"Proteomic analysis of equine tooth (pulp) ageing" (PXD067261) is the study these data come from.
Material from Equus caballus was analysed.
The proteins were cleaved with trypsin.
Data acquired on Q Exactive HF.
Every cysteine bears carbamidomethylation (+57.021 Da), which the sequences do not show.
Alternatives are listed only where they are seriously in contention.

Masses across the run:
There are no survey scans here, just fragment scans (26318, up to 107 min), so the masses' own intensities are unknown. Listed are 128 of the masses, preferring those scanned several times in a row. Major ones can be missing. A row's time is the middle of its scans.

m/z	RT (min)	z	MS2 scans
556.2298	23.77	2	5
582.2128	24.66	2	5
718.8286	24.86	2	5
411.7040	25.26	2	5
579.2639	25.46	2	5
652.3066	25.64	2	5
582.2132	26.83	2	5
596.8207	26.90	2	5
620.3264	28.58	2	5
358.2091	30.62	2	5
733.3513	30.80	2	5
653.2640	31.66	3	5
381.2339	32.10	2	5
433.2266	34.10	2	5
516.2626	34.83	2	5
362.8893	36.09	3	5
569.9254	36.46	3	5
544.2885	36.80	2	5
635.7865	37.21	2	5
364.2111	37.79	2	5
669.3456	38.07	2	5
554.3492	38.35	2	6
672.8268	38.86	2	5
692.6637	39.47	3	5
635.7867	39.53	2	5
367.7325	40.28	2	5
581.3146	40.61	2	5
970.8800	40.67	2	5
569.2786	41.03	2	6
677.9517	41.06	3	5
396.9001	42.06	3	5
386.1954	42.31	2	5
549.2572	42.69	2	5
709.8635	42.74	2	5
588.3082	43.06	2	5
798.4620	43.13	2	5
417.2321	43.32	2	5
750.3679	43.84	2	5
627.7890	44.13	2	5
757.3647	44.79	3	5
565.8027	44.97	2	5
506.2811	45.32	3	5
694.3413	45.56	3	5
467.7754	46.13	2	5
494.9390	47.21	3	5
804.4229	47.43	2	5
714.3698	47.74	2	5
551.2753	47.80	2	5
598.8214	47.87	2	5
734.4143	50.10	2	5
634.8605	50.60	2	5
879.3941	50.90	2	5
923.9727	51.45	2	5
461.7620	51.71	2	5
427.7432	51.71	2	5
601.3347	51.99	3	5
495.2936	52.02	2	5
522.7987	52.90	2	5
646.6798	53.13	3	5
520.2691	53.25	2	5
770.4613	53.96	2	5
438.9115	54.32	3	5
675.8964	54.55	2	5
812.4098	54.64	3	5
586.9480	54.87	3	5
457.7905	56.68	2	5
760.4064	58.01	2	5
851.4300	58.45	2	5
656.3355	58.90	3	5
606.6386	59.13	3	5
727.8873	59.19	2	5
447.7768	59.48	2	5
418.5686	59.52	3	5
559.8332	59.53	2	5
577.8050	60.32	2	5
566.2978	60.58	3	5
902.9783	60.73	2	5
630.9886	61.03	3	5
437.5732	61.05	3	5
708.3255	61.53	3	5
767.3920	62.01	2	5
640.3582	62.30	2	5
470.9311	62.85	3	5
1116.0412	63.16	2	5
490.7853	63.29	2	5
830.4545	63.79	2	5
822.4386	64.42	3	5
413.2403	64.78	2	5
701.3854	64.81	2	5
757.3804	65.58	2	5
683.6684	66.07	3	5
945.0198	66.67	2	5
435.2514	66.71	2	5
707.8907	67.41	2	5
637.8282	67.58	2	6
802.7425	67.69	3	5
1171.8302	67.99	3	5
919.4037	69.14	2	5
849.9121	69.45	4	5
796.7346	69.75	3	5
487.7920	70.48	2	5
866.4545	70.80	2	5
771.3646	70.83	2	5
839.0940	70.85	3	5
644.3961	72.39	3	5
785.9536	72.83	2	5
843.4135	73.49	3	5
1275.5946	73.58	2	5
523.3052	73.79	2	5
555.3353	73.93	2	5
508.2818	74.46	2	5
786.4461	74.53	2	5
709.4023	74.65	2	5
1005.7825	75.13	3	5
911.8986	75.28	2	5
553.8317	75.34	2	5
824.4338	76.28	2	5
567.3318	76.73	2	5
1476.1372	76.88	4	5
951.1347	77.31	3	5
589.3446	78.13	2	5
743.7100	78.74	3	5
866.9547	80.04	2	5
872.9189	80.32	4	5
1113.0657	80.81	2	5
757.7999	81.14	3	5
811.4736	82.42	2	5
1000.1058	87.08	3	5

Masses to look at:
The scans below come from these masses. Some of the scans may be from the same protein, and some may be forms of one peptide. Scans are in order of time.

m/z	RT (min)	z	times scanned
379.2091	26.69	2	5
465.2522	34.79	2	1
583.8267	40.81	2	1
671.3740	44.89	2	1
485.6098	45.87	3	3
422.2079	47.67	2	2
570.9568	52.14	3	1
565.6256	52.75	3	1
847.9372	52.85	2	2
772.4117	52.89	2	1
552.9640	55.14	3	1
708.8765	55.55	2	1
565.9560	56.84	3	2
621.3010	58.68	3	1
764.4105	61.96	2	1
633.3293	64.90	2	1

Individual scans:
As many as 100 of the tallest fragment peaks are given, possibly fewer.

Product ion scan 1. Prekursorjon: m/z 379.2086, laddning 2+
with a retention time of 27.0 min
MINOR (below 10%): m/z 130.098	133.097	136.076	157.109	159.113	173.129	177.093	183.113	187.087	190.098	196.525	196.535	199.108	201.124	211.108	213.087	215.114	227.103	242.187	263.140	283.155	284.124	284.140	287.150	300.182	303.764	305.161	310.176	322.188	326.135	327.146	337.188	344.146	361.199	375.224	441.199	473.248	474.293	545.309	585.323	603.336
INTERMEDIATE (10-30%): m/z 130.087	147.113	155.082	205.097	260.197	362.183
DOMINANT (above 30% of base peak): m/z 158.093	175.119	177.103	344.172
Fragment annotation:
147.113  y1+
260.197  y2+
375.224  y3+
474.293  y4+
603.336  y5+
155.082  b2+
284.124  b3+
130.087  y1-NH3+
242.187  y2-H2O+
585.323  y5-H2O+
Match: GPEVDLK
ID confidence: uncertain
Next best: GPEVDIK, uncertain
I/L variants: identical fragment masses.

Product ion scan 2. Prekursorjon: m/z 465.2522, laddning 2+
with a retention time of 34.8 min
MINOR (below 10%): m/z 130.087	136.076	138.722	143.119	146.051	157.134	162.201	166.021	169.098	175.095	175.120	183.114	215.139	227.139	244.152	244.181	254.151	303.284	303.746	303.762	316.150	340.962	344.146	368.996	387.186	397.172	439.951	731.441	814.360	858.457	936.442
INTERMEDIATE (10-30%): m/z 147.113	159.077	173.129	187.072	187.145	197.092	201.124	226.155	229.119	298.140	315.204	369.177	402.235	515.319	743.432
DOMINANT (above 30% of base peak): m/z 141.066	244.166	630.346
Fragment annotation:
147.113  y1+
244.166  y2+
315.204  y3+
402.235  y4+
515.319  y5+
630.346  y6+
743.432  y7+
858.457  y8+
187.072  b2+
130.087  y1-NH3+
226.155  y2-H2O+
227.139  y2-NH3+
397.172  b4-H2O+
159.077  a2+
169.098  AP internal
173.129  LS-CO internal
183.114  LS-H2O internal
201.124  LS internal
229.119  DI internal
298.140  DLS-H2O internal
316.150  DLS internal
344.146  DID internal
387.186  DLSA internal
Match: ADIDLSAPK
ID confidence: secure

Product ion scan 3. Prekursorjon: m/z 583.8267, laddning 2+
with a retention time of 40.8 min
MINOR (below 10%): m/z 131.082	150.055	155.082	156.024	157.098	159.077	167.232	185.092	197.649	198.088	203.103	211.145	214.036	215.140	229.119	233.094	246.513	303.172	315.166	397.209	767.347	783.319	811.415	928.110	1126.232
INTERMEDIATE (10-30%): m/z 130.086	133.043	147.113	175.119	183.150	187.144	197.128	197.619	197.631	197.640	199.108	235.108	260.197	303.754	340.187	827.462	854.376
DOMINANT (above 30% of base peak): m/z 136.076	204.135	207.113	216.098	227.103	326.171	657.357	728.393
Fragment annotation:
147.113  y1+
204.135  y2+
657.357  y7+
728.393  y8+
827.462  y9+
211.145  b2+
340.187  b3+
130.086  y1-NH3+
315.166  y3-H2O+
183.150  a2+
326.171  PEV internal
397.209  PEVA internal
Match: LPEVAPGGLEGK
ID confidence: secure

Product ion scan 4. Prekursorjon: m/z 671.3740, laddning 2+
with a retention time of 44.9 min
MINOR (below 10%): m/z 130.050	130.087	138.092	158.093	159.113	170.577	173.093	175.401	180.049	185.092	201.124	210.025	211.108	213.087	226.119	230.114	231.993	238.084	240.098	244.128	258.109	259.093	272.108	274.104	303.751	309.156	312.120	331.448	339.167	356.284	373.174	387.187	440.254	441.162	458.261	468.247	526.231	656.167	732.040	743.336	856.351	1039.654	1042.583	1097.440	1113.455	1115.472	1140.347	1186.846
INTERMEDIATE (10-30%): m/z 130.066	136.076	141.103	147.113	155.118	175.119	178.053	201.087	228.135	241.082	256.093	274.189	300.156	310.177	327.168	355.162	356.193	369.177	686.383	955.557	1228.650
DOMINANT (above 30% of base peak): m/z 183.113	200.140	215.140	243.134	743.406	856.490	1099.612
Fragment annotation:
175.119  y1+
274.189  y2+
686.383  y6+
743.406  y7+
856.490  y8+
955.557  y9+
1042.583  y10+
1099.612  y11+
1228.650  y12+
243.134  b2+
300.156  b3+
387.187  b4+
158.093  y1-NH3+
369.177  b4-H2O+
468.247  b5-H2O+
215.140  a2+
185.092  PS internal
226.119  GSV-H2O internal
244.128  GSV internal
256.093  EGS-H2O internal
274.104  EGS internal
373.174  EGSV internal
Match: IEGSVLGPSVEVR
ID confidence: secure

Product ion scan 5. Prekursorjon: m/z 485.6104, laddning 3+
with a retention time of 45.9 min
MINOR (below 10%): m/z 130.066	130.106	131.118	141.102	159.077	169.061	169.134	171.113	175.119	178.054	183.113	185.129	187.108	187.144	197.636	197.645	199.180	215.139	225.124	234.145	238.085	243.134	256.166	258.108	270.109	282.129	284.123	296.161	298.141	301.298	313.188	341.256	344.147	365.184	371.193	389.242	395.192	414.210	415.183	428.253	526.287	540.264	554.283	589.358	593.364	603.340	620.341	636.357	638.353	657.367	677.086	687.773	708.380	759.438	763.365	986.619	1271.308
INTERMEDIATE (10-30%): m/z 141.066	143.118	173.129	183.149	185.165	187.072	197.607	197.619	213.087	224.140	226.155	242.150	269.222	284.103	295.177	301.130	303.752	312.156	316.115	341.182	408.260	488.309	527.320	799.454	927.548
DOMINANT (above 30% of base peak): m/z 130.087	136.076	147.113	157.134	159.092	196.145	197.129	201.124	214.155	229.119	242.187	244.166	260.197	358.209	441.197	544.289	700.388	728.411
Fragment annotation:
147.113  y1+
260.197  y2+
389.242  y3+
488.309  y4+
603.340  y5+
700.388  y6+
799.454  y7+
927.548  y8+
229.119  b2+
415.183  b4+
130.087  y1-NH3+
242.187  y2-H2O+
638.353  b6-H2O+
201.124  a2+
312.156  VPD internal
316.115  EGE internal
341.256  IKV internal
344.147  DVE internal
428.253  GEIK internal
441.197  PDVE internal
554.283  PDVEL internal
Match: VEGEIKVPDVELK
ID confidence: secure

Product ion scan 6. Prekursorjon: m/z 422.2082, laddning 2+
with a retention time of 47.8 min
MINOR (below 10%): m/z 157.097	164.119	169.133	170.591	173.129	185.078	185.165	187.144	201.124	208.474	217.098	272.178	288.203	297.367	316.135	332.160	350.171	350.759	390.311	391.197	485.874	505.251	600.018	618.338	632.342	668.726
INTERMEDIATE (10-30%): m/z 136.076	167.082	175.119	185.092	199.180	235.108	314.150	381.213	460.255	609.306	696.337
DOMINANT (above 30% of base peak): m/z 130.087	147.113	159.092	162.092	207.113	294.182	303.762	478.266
Fragment annotation:
147.113  y1+
294.182  y2+
381.213  y3+
478.266  y4+
609.306  y5+
696.337  y6+
235.108  b2+
130.087  y1-NH3+
460.255  y4-H2O+
217.098  b2-H2O+
207.113  a2+
157.097  PS-CO internal
167.082  PS-H2O internal
185.092  PS internal
314.150  PSF-H2O internal
316.135  SMP internal
332.160  PSF internal
Match: FSMPSFK
ID confidence: secure

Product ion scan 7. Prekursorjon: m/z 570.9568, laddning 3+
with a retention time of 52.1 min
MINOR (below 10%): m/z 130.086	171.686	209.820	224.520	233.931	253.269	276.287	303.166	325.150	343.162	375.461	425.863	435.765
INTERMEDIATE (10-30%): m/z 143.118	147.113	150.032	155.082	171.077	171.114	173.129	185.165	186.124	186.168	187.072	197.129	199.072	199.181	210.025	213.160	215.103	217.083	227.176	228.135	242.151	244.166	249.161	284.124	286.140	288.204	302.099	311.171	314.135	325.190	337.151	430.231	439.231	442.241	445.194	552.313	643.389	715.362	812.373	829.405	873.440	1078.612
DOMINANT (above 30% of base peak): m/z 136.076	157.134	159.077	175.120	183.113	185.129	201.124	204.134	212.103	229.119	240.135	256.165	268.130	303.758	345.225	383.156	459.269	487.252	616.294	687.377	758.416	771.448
Fragment annotation:
147.113  y1+
204.134  y2+
430.231  y4+
487.252  y5+
616.294  y6+
715.362  y7+
829.405  y8+
229.119  b2+
130.086  y1-NH3+
186.124  y2-H2O+
812.373  y8-NH3+
201.124  a2+
268.130  VEG-H2O internal
284.124  EGP internal
286.140  VEG internal
314.135  DTP internal
325.150  NVE-H2O internal
325.190  PNI internal
343.162  NVE internal
439.231  PNIN internal
445.194  DIDT internal
Match: LDIDTPNINVEGPEGK
ID confidence: secure

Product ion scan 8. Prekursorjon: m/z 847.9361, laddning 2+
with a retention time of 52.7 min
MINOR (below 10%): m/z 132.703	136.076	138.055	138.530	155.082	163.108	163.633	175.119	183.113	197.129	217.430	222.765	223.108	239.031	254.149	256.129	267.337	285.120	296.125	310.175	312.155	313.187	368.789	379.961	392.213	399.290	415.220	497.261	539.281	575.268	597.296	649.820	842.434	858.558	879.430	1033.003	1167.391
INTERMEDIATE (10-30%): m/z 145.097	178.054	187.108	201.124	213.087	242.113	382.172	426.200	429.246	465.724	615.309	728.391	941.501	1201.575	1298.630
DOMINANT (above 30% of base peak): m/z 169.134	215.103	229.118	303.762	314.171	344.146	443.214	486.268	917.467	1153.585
Fragment annotation:
429.246  y4+
486.268  y5+
615.309  y6+
728.391  y7+
842.434  y8+
941.501  y9+
1153.585  y11+
215.103  b2+
314.171  b3+
443.214  b4+
201.124  y2-NH3+
597.296  y6-H2O+
187.108  a2+
415.220  a4+
155.082  GP internal
169.134  VP-CO internal
197.129  VP internal
213.087  PD internal
229.118  VE internal
312.155  VPD internal
344.146  DVE internal
426.200  PDVN internal
539.281  PDVNI internal
Match: VDVEVPDVNIEGPNAK
ID confidence: secure

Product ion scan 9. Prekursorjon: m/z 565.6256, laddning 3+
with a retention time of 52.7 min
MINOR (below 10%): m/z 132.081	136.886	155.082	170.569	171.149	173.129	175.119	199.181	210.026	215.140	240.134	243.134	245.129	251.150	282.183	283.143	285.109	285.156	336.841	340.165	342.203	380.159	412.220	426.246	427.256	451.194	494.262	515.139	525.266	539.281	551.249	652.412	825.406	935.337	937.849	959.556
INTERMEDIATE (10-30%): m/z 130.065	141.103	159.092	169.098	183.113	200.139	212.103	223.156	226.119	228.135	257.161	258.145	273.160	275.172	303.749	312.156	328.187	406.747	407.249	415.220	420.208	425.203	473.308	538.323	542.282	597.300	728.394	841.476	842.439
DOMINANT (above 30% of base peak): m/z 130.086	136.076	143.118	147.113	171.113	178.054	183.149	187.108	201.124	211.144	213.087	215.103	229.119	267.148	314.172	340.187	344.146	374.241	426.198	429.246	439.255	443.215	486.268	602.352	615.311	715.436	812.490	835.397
Same neutral mass as scan 8, at another charge and at about the same time. The peaks in common include that scan's b2+, b3+, b4+, y4+, y5+, y6+, y7+ and y8+.
Fragment annotation:
147.113  y1+
429.246  y4+
486.268  y5+
615.311  y6+
728.394  y7+
842.439  y8+
494.262  y14+++
215.103  b2+
314.172  b3+
443.215  b4+
542.282  b5+
130.086  y1-NH3+
200.139  y2-H2O+
201.124  y2-NH3+
412.220  y4-NH3+
597.300  y6-H2O+
825.406  y8-NH3+
425.203  b4-H2O+
187.108  a2+
415.220  a4+
283.143  PNA internal
312.156  VPD internal
328.187  VEV internal
340.165  GPNA internal
344.146  DVE internal
426.198  PDVN internal
539.281  PDVNI internal
Match: VDVEVPDVNIEGPNAK
ID confidence: secure

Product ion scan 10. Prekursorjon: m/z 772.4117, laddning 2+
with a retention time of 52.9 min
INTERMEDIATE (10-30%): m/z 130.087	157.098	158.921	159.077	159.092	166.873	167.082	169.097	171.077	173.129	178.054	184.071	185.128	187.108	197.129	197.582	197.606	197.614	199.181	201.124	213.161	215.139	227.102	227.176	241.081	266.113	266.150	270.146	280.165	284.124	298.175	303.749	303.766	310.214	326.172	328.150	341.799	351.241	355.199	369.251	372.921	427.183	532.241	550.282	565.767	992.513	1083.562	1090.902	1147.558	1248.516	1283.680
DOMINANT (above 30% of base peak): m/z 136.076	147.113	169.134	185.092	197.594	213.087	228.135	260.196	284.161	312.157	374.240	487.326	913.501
Fragment annotation:
147.113  y1+
260.196  y2+
374.240  y3+
487.326  y4+
913.501  y8+
1147.558  y10+
197.129  b2+
284.161  b3+
130.087  y1-NH3+
1083.562  y10-CH4SO+
1283.680  y12-CH4SO+
266.150  b3-H2O+
169.134  a2+
280.165  PSI-H2O internal
298.175  PSI internal
312.157  PDV internal
427.183  PDVD internal
532.241  PSISM[Oxidation] internal
Match: VPSISM[Oxidation]PDVDLNLK
ID confidence: probable

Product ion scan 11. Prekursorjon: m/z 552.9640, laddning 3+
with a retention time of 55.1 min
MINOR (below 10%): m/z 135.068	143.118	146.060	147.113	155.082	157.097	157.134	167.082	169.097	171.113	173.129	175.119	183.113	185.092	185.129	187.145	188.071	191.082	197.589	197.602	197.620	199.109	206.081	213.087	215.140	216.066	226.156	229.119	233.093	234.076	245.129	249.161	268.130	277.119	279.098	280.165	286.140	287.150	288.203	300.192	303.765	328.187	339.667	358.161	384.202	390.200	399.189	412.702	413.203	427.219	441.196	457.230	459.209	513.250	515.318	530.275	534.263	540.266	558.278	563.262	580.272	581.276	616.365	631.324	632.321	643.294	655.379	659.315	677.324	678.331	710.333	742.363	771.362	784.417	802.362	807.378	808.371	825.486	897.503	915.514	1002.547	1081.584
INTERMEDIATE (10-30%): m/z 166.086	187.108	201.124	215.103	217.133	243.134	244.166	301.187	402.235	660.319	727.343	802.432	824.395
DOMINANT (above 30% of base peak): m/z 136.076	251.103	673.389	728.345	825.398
Fragment annotation:
147.113  y1+
244.166  y2+
301.187  y3+
402.235  y4+
515.318  y5+
616.365  y6+
673.389  y7+
802.432  y8+
915.514  y9+
1002.547  y10+
215.103  b2+
328.187  b3+
457.230  b4+
558.278  b5+
742.363  b7+
226.156  y2-H2O+
249.161  y5-H2O++
655.379  y7-H2O+
784.417  y8-H2O+
897.503  y9-H2O+
1081.584  y11-H2O+
540.266  b5-H2O+
187.108  a2+
300.192  a3+
268.130  TPS-H2O internal
286.140  TPS internal
358.161  DIE internal
427.219  PSLE internal
459.209  DIET internal
Match: VDIETPSLEGTLTGPK
ID confidence: secure

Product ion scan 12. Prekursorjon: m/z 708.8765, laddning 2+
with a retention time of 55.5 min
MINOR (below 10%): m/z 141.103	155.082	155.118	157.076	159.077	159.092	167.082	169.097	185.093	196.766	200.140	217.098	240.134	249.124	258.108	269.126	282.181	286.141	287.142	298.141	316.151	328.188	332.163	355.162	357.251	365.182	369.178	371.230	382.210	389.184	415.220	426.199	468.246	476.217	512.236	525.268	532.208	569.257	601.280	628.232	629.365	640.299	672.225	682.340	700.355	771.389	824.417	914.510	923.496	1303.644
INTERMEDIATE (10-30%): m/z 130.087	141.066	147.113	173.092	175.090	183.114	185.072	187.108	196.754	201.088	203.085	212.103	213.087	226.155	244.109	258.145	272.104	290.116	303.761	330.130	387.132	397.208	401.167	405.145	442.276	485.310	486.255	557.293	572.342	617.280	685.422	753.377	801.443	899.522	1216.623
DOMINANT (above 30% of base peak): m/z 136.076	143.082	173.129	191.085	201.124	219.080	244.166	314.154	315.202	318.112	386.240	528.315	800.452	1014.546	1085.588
Fragment annotation:
147.113  y1+
244.166  y2+
315.202  y3+
386.240  y4+
485.310  y5+
572.342  y6+
685.422  y7+
800.452  y8+
899.522  y9+
1014.546  y10+
1085.588  y11+
1216.623  y12+
1303.644  y13+
201.124  b2+
332.163  b3+
130.087  y1-NH3+
226.155  y2-H2O+
183.114  b2-H2O+
314.154  b3-H2O+
173.129  a2+
700.355  p-NH3++
141.103  AP-CO internal
143.082  AA internal
169.097  AP internal
175.090  MA-CO internal
187.108  SV internal
191.085  SM-CO internal
203.085  MA internal
219.080  SM internal
240.134  AAP internal
258.145  SVA internal
272.104  SMA-H2O internal
286.141  ADV internal
290.116  SMA internal
298.141  DLS-H2O internal
316.151  DLS internal
318.112  MAD internal
328.188  VDL internal
330.130  DVD internal
371.230  LSVA internal
401.167  ADVD internal
405.145  SMAD internal
415.220  VDLS internal
Match: ISMADVDLSVAAPK
ID confidence: secure

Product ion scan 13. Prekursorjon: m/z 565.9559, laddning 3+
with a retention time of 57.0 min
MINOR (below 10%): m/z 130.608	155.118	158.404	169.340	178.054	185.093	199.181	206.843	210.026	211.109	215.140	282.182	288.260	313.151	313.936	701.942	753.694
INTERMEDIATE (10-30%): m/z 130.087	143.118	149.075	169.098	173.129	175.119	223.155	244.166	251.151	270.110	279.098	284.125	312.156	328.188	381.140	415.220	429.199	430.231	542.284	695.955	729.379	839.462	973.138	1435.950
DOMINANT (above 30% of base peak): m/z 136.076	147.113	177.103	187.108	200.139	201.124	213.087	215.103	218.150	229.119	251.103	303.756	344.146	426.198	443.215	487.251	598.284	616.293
Fragment annotation:
147.113  y1+
218.150  y2+
430.231  y4+
487.251  y5+
616.293  y6+
729.379  y7+
215.103  b2+
328.188  b3+
443.215  b4+
542.284  b5+
130.087  y1-NH3+
200.139  y2-H2O+
201.124  y2-NH3+
598.284  y6-H2O+
187.108  a2+
415.220  a4+
185.093  PD-CO internal
213.087  PD internal
229.119  DI internal
270.110  GPD internal
284.125  EGP internal
312.156  DVP internal
344.146  DID internal
426.198  PDVN internal
Match: VDIDVPDVNIEGPDAK
ID confidence: secure

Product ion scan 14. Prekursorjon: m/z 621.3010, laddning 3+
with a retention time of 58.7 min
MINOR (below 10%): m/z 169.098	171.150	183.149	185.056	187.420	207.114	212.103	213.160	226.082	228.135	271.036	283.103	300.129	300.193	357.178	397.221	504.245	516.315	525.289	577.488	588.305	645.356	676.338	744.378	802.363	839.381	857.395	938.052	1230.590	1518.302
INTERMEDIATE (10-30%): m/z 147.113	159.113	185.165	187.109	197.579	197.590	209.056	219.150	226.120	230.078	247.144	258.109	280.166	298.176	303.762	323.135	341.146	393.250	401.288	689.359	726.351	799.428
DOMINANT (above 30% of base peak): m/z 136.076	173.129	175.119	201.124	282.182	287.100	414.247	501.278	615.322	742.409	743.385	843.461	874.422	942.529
Fragment annotation:
175.119  y1+
414.247  y4+
501.278  y5+
615.322  y6+
743.385  y7+
874.422  y8+
1230.590  y11+
230.078  b2+
287.100  b3+
397.221  y4-NH3+
726.351  y7-NH3+
857.395  y8-NH3+
357.178  VQE internal
504.245  FVQE internal
Match: DNGVFVQEVMQNSPAAR
ID confidence: secure

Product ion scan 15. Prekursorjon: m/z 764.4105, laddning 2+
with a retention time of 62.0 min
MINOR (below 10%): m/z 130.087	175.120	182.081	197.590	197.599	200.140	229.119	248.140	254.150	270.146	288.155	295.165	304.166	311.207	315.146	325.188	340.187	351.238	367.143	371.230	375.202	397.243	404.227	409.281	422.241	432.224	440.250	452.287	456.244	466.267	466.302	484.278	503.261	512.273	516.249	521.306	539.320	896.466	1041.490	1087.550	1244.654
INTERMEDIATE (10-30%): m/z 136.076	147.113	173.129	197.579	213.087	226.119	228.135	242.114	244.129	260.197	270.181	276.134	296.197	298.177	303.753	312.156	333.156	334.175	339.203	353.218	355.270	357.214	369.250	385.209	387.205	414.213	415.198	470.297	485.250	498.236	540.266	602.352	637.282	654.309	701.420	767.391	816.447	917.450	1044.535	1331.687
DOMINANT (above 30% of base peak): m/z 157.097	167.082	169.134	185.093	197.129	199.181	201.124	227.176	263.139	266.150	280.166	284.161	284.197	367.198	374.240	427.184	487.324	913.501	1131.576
Relative to scan 10, this peptide measures about 16.00 Da lighter. Recurring here: scan 10's b2+, b3+, y1+, y2+, y3+, y4+ and y8+. Shifted by that mass: scan 10's y10+ to 1131.576.
Fragment annotation:
147.113  y1+
260.197  y2+
374.240  y3+
487.324  y4+
602.352  y5+
701.420  y6+
816.447  y7+
913.501  y8+
1044.535  y9+
1131.576  y10+
1244.654  y11+
1331.687  y12+
197.129  b2+
284.161  b3+
397.243  b4+
484.278  b5+
1041.490  b10+
130.087  y1-NH3+
357.214  y3-NH3+
470.297  y4-NH3+
896.466  y8-NH3+
266.150  b3-H2O+
466.267  b5-H2O+
169.134  a2+
369.250  a4+
270.146  SIS-H2O internal
280.166  PSI-H2O internal
288.155  SIS internal
298.177  PSI internal
312.156  PDV internal
385.209  PSIS internal
427.184  PDVD internal
456.244  DLNL internal
516.249  PSISM internal
540.266  PDVDL internal
654.309  PDVDLN internal
Match: VPSISMPDVDLNLK
ID confidence: secure

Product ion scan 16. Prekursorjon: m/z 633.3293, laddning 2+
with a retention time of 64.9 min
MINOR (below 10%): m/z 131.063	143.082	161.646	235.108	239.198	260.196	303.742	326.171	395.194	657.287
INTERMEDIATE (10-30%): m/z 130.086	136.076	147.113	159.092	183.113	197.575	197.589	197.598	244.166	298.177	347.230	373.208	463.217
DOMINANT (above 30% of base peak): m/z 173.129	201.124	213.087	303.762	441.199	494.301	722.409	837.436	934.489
Fragment annotation:
147.113  y1+
260.196  y2+
347.230  y3+
494.301  y4+
722.409  y6+
837.436  y7+
934.489  y8+
201.124  b2+
130.086  y1-NH3+
183.113  b2-H2O+
173.129  a2+
213.087  PD internal
235.108  FS internal
326.171  PDL internal
441.199  PDLD internal
463.217  LDFS internal
Match: ISMPDLDFSLK
ID confidence: secure

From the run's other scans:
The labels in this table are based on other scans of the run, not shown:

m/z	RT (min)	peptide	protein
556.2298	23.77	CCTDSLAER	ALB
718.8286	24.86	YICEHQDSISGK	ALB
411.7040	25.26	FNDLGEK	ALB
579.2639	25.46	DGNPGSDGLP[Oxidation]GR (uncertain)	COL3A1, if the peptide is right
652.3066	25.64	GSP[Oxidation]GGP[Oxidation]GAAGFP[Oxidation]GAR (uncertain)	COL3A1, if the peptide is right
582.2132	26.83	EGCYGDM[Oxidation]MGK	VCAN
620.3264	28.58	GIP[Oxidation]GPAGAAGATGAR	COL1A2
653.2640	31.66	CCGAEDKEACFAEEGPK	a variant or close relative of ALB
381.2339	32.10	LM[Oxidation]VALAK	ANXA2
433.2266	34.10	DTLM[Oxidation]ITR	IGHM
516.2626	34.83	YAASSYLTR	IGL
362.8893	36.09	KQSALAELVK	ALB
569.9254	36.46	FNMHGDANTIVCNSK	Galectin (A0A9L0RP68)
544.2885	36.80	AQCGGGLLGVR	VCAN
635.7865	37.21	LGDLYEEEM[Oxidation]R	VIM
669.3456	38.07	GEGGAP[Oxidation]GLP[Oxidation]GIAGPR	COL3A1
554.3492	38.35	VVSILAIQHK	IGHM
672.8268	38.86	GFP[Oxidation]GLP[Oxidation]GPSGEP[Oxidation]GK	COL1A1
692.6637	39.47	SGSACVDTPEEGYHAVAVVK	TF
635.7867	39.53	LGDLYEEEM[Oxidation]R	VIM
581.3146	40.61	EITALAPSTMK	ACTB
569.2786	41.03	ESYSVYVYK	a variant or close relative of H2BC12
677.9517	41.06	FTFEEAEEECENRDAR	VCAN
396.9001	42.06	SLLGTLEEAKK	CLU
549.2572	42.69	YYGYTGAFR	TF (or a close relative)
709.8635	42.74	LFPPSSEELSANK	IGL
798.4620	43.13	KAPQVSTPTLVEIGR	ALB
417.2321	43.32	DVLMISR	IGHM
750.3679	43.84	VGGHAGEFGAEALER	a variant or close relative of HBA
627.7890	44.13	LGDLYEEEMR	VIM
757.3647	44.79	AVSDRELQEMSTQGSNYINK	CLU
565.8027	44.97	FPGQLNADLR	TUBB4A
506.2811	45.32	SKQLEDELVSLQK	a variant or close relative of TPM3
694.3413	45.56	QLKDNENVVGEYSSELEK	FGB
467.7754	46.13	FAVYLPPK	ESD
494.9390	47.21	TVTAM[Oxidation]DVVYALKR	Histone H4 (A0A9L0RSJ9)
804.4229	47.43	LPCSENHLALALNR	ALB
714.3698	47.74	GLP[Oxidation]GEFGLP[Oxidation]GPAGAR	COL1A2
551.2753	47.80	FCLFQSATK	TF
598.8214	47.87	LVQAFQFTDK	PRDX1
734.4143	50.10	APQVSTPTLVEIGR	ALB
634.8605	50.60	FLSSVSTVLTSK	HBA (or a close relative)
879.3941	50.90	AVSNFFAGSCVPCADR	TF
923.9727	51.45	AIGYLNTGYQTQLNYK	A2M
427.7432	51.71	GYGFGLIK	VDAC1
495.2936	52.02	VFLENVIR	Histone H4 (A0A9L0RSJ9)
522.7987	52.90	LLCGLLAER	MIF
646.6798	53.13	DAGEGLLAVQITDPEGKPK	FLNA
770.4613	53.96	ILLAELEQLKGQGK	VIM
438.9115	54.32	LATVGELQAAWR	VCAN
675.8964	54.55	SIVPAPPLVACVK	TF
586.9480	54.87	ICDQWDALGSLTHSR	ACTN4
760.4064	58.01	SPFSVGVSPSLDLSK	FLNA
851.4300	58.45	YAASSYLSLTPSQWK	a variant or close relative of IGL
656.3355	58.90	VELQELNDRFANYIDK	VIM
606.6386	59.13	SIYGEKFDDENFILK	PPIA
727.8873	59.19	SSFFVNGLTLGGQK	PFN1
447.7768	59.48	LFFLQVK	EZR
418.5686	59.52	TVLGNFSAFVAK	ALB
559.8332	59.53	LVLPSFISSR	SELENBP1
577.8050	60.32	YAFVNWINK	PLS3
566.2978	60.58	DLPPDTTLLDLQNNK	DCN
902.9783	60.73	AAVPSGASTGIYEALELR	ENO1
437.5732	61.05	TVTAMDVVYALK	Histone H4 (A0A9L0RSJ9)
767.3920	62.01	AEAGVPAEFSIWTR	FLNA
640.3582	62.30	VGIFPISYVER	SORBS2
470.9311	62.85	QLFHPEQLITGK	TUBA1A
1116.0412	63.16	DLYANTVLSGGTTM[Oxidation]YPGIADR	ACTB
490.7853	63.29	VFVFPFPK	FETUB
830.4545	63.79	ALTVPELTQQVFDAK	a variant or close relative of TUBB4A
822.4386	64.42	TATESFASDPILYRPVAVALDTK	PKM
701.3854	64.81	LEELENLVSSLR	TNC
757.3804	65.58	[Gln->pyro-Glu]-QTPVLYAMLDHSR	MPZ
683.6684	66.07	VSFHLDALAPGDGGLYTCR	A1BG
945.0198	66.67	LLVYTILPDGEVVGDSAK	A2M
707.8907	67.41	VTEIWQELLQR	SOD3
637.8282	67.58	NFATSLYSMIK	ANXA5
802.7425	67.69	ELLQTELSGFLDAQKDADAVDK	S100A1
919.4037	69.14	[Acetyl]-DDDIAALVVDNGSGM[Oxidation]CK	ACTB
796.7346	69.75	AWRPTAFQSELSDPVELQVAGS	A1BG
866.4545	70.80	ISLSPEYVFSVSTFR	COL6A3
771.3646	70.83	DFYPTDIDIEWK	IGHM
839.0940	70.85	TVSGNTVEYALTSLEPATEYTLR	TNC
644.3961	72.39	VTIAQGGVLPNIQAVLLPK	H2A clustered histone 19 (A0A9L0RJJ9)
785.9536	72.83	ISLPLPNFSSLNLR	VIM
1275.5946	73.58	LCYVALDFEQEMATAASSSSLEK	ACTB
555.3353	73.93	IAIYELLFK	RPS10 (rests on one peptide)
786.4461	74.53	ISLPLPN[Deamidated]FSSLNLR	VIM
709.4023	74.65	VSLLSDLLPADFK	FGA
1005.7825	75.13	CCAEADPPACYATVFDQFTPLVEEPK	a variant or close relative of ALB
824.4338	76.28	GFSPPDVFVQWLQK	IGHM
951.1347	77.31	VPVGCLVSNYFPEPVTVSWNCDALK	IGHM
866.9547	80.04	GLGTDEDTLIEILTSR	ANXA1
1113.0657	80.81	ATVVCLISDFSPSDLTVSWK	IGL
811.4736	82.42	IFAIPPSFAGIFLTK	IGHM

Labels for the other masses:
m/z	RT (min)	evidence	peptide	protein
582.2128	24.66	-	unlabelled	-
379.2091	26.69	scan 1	GPEVDLK (I or L uncertain)	AHNAK
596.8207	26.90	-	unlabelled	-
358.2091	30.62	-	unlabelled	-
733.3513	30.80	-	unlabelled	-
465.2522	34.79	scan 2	ADIDLSAPK	AHNAK
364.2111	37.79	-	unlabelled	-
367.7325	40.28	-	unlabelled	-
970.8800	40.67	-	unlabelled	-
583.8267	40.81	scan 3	LPEVAPGGLEGK	AHNAK
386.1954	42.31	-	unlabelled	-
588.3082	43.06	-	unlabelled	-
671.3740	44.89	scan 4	IEGSVLGPSVEVR	AHNAK
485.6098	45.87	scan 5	VEGEIKVPDVELK	AHNAK
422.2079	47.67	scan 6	FSMPSFK	AHNAK
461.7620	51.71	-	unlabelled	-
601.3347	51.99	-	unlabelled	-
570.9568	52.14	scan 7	LDIDTPNINVEGPEGK	AHNAK
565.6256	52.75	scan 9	VDVEVPDVNIEGPNAK	AHNAK
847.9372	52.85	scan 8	VDVEVPDVNIEGPNAK	AHNAK
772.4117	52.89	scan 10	VPSISM[Oxidation]PDVDLNLK	AHNAK
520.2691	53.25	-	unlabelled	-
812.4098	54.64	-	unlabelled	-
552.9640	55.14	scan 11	VDIETPSLEGTLTGPK	AHNAK
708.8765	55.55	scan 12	ISMADVDLSVAAPK	AHNAK
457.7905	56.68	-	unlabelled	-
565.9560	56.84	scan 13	VDIDVPDVNIEGPDAK	AHNAK
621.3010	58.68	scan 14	DNGVFVQEVMQNSPAAR	AHNAK
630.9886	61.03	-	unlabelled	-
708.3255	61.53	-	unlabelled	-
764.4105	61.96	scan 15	VPSISMPDVDLNLK	AHNAK
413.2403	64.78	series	probably an ethoxylated polymer, one of a series 44.026 Da apart in neutral mass	-
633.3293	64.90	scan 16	ISMPDLDFSLK	AHNAK
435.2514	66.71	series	probably an ethoxylated polymer, one of a series 44.026 Da apart in neutral mass	-
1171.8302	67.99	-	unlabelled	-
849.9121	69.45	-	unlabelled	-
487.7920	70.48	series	probably an ethoxylated polymer, one of a series 44.026 Da apart in neutral mass	-
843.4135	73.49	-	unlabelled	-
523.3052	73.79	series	probably an ethoxylated polymer, one of a series 44.026 Da apart in neutral mass	-
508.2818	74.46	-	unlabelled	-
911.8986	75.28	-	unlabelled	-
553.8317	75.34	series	probably an ethoxylated polymer, one of a series 44.026 Da apart in neutral mass	-
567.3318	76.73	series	probably an ethoxylated polymer, one of a series 44.026 Da apart in neutral mass	-
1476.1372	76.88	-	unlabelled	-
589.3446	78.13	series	probably an ethoxylated polymer, one of a series 44.026 Da apart in neutral mass	-
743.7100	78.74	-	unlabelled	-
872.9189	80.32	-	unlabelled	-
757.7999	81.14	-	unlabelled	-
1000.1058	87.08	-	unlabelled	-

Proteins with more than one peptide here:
- Scans 1, 2, 3, 4, 5, 6, 7, 8, 9, 10, 11, 12, 13, 14, 15 and 16: 14 peptides of AHNAK nucleoprotein (AHNAK, A0A3Q2HJF2). These scans cover residues 30-46, 404-416, 471-482, 541-556, 569-582, 843-855, 1134-1140, 1418-1433, 2446-2459, 2855-2861, 3047-3062, 3948-3956, 4374-4384 and 4415-4430 of its 5885 residues.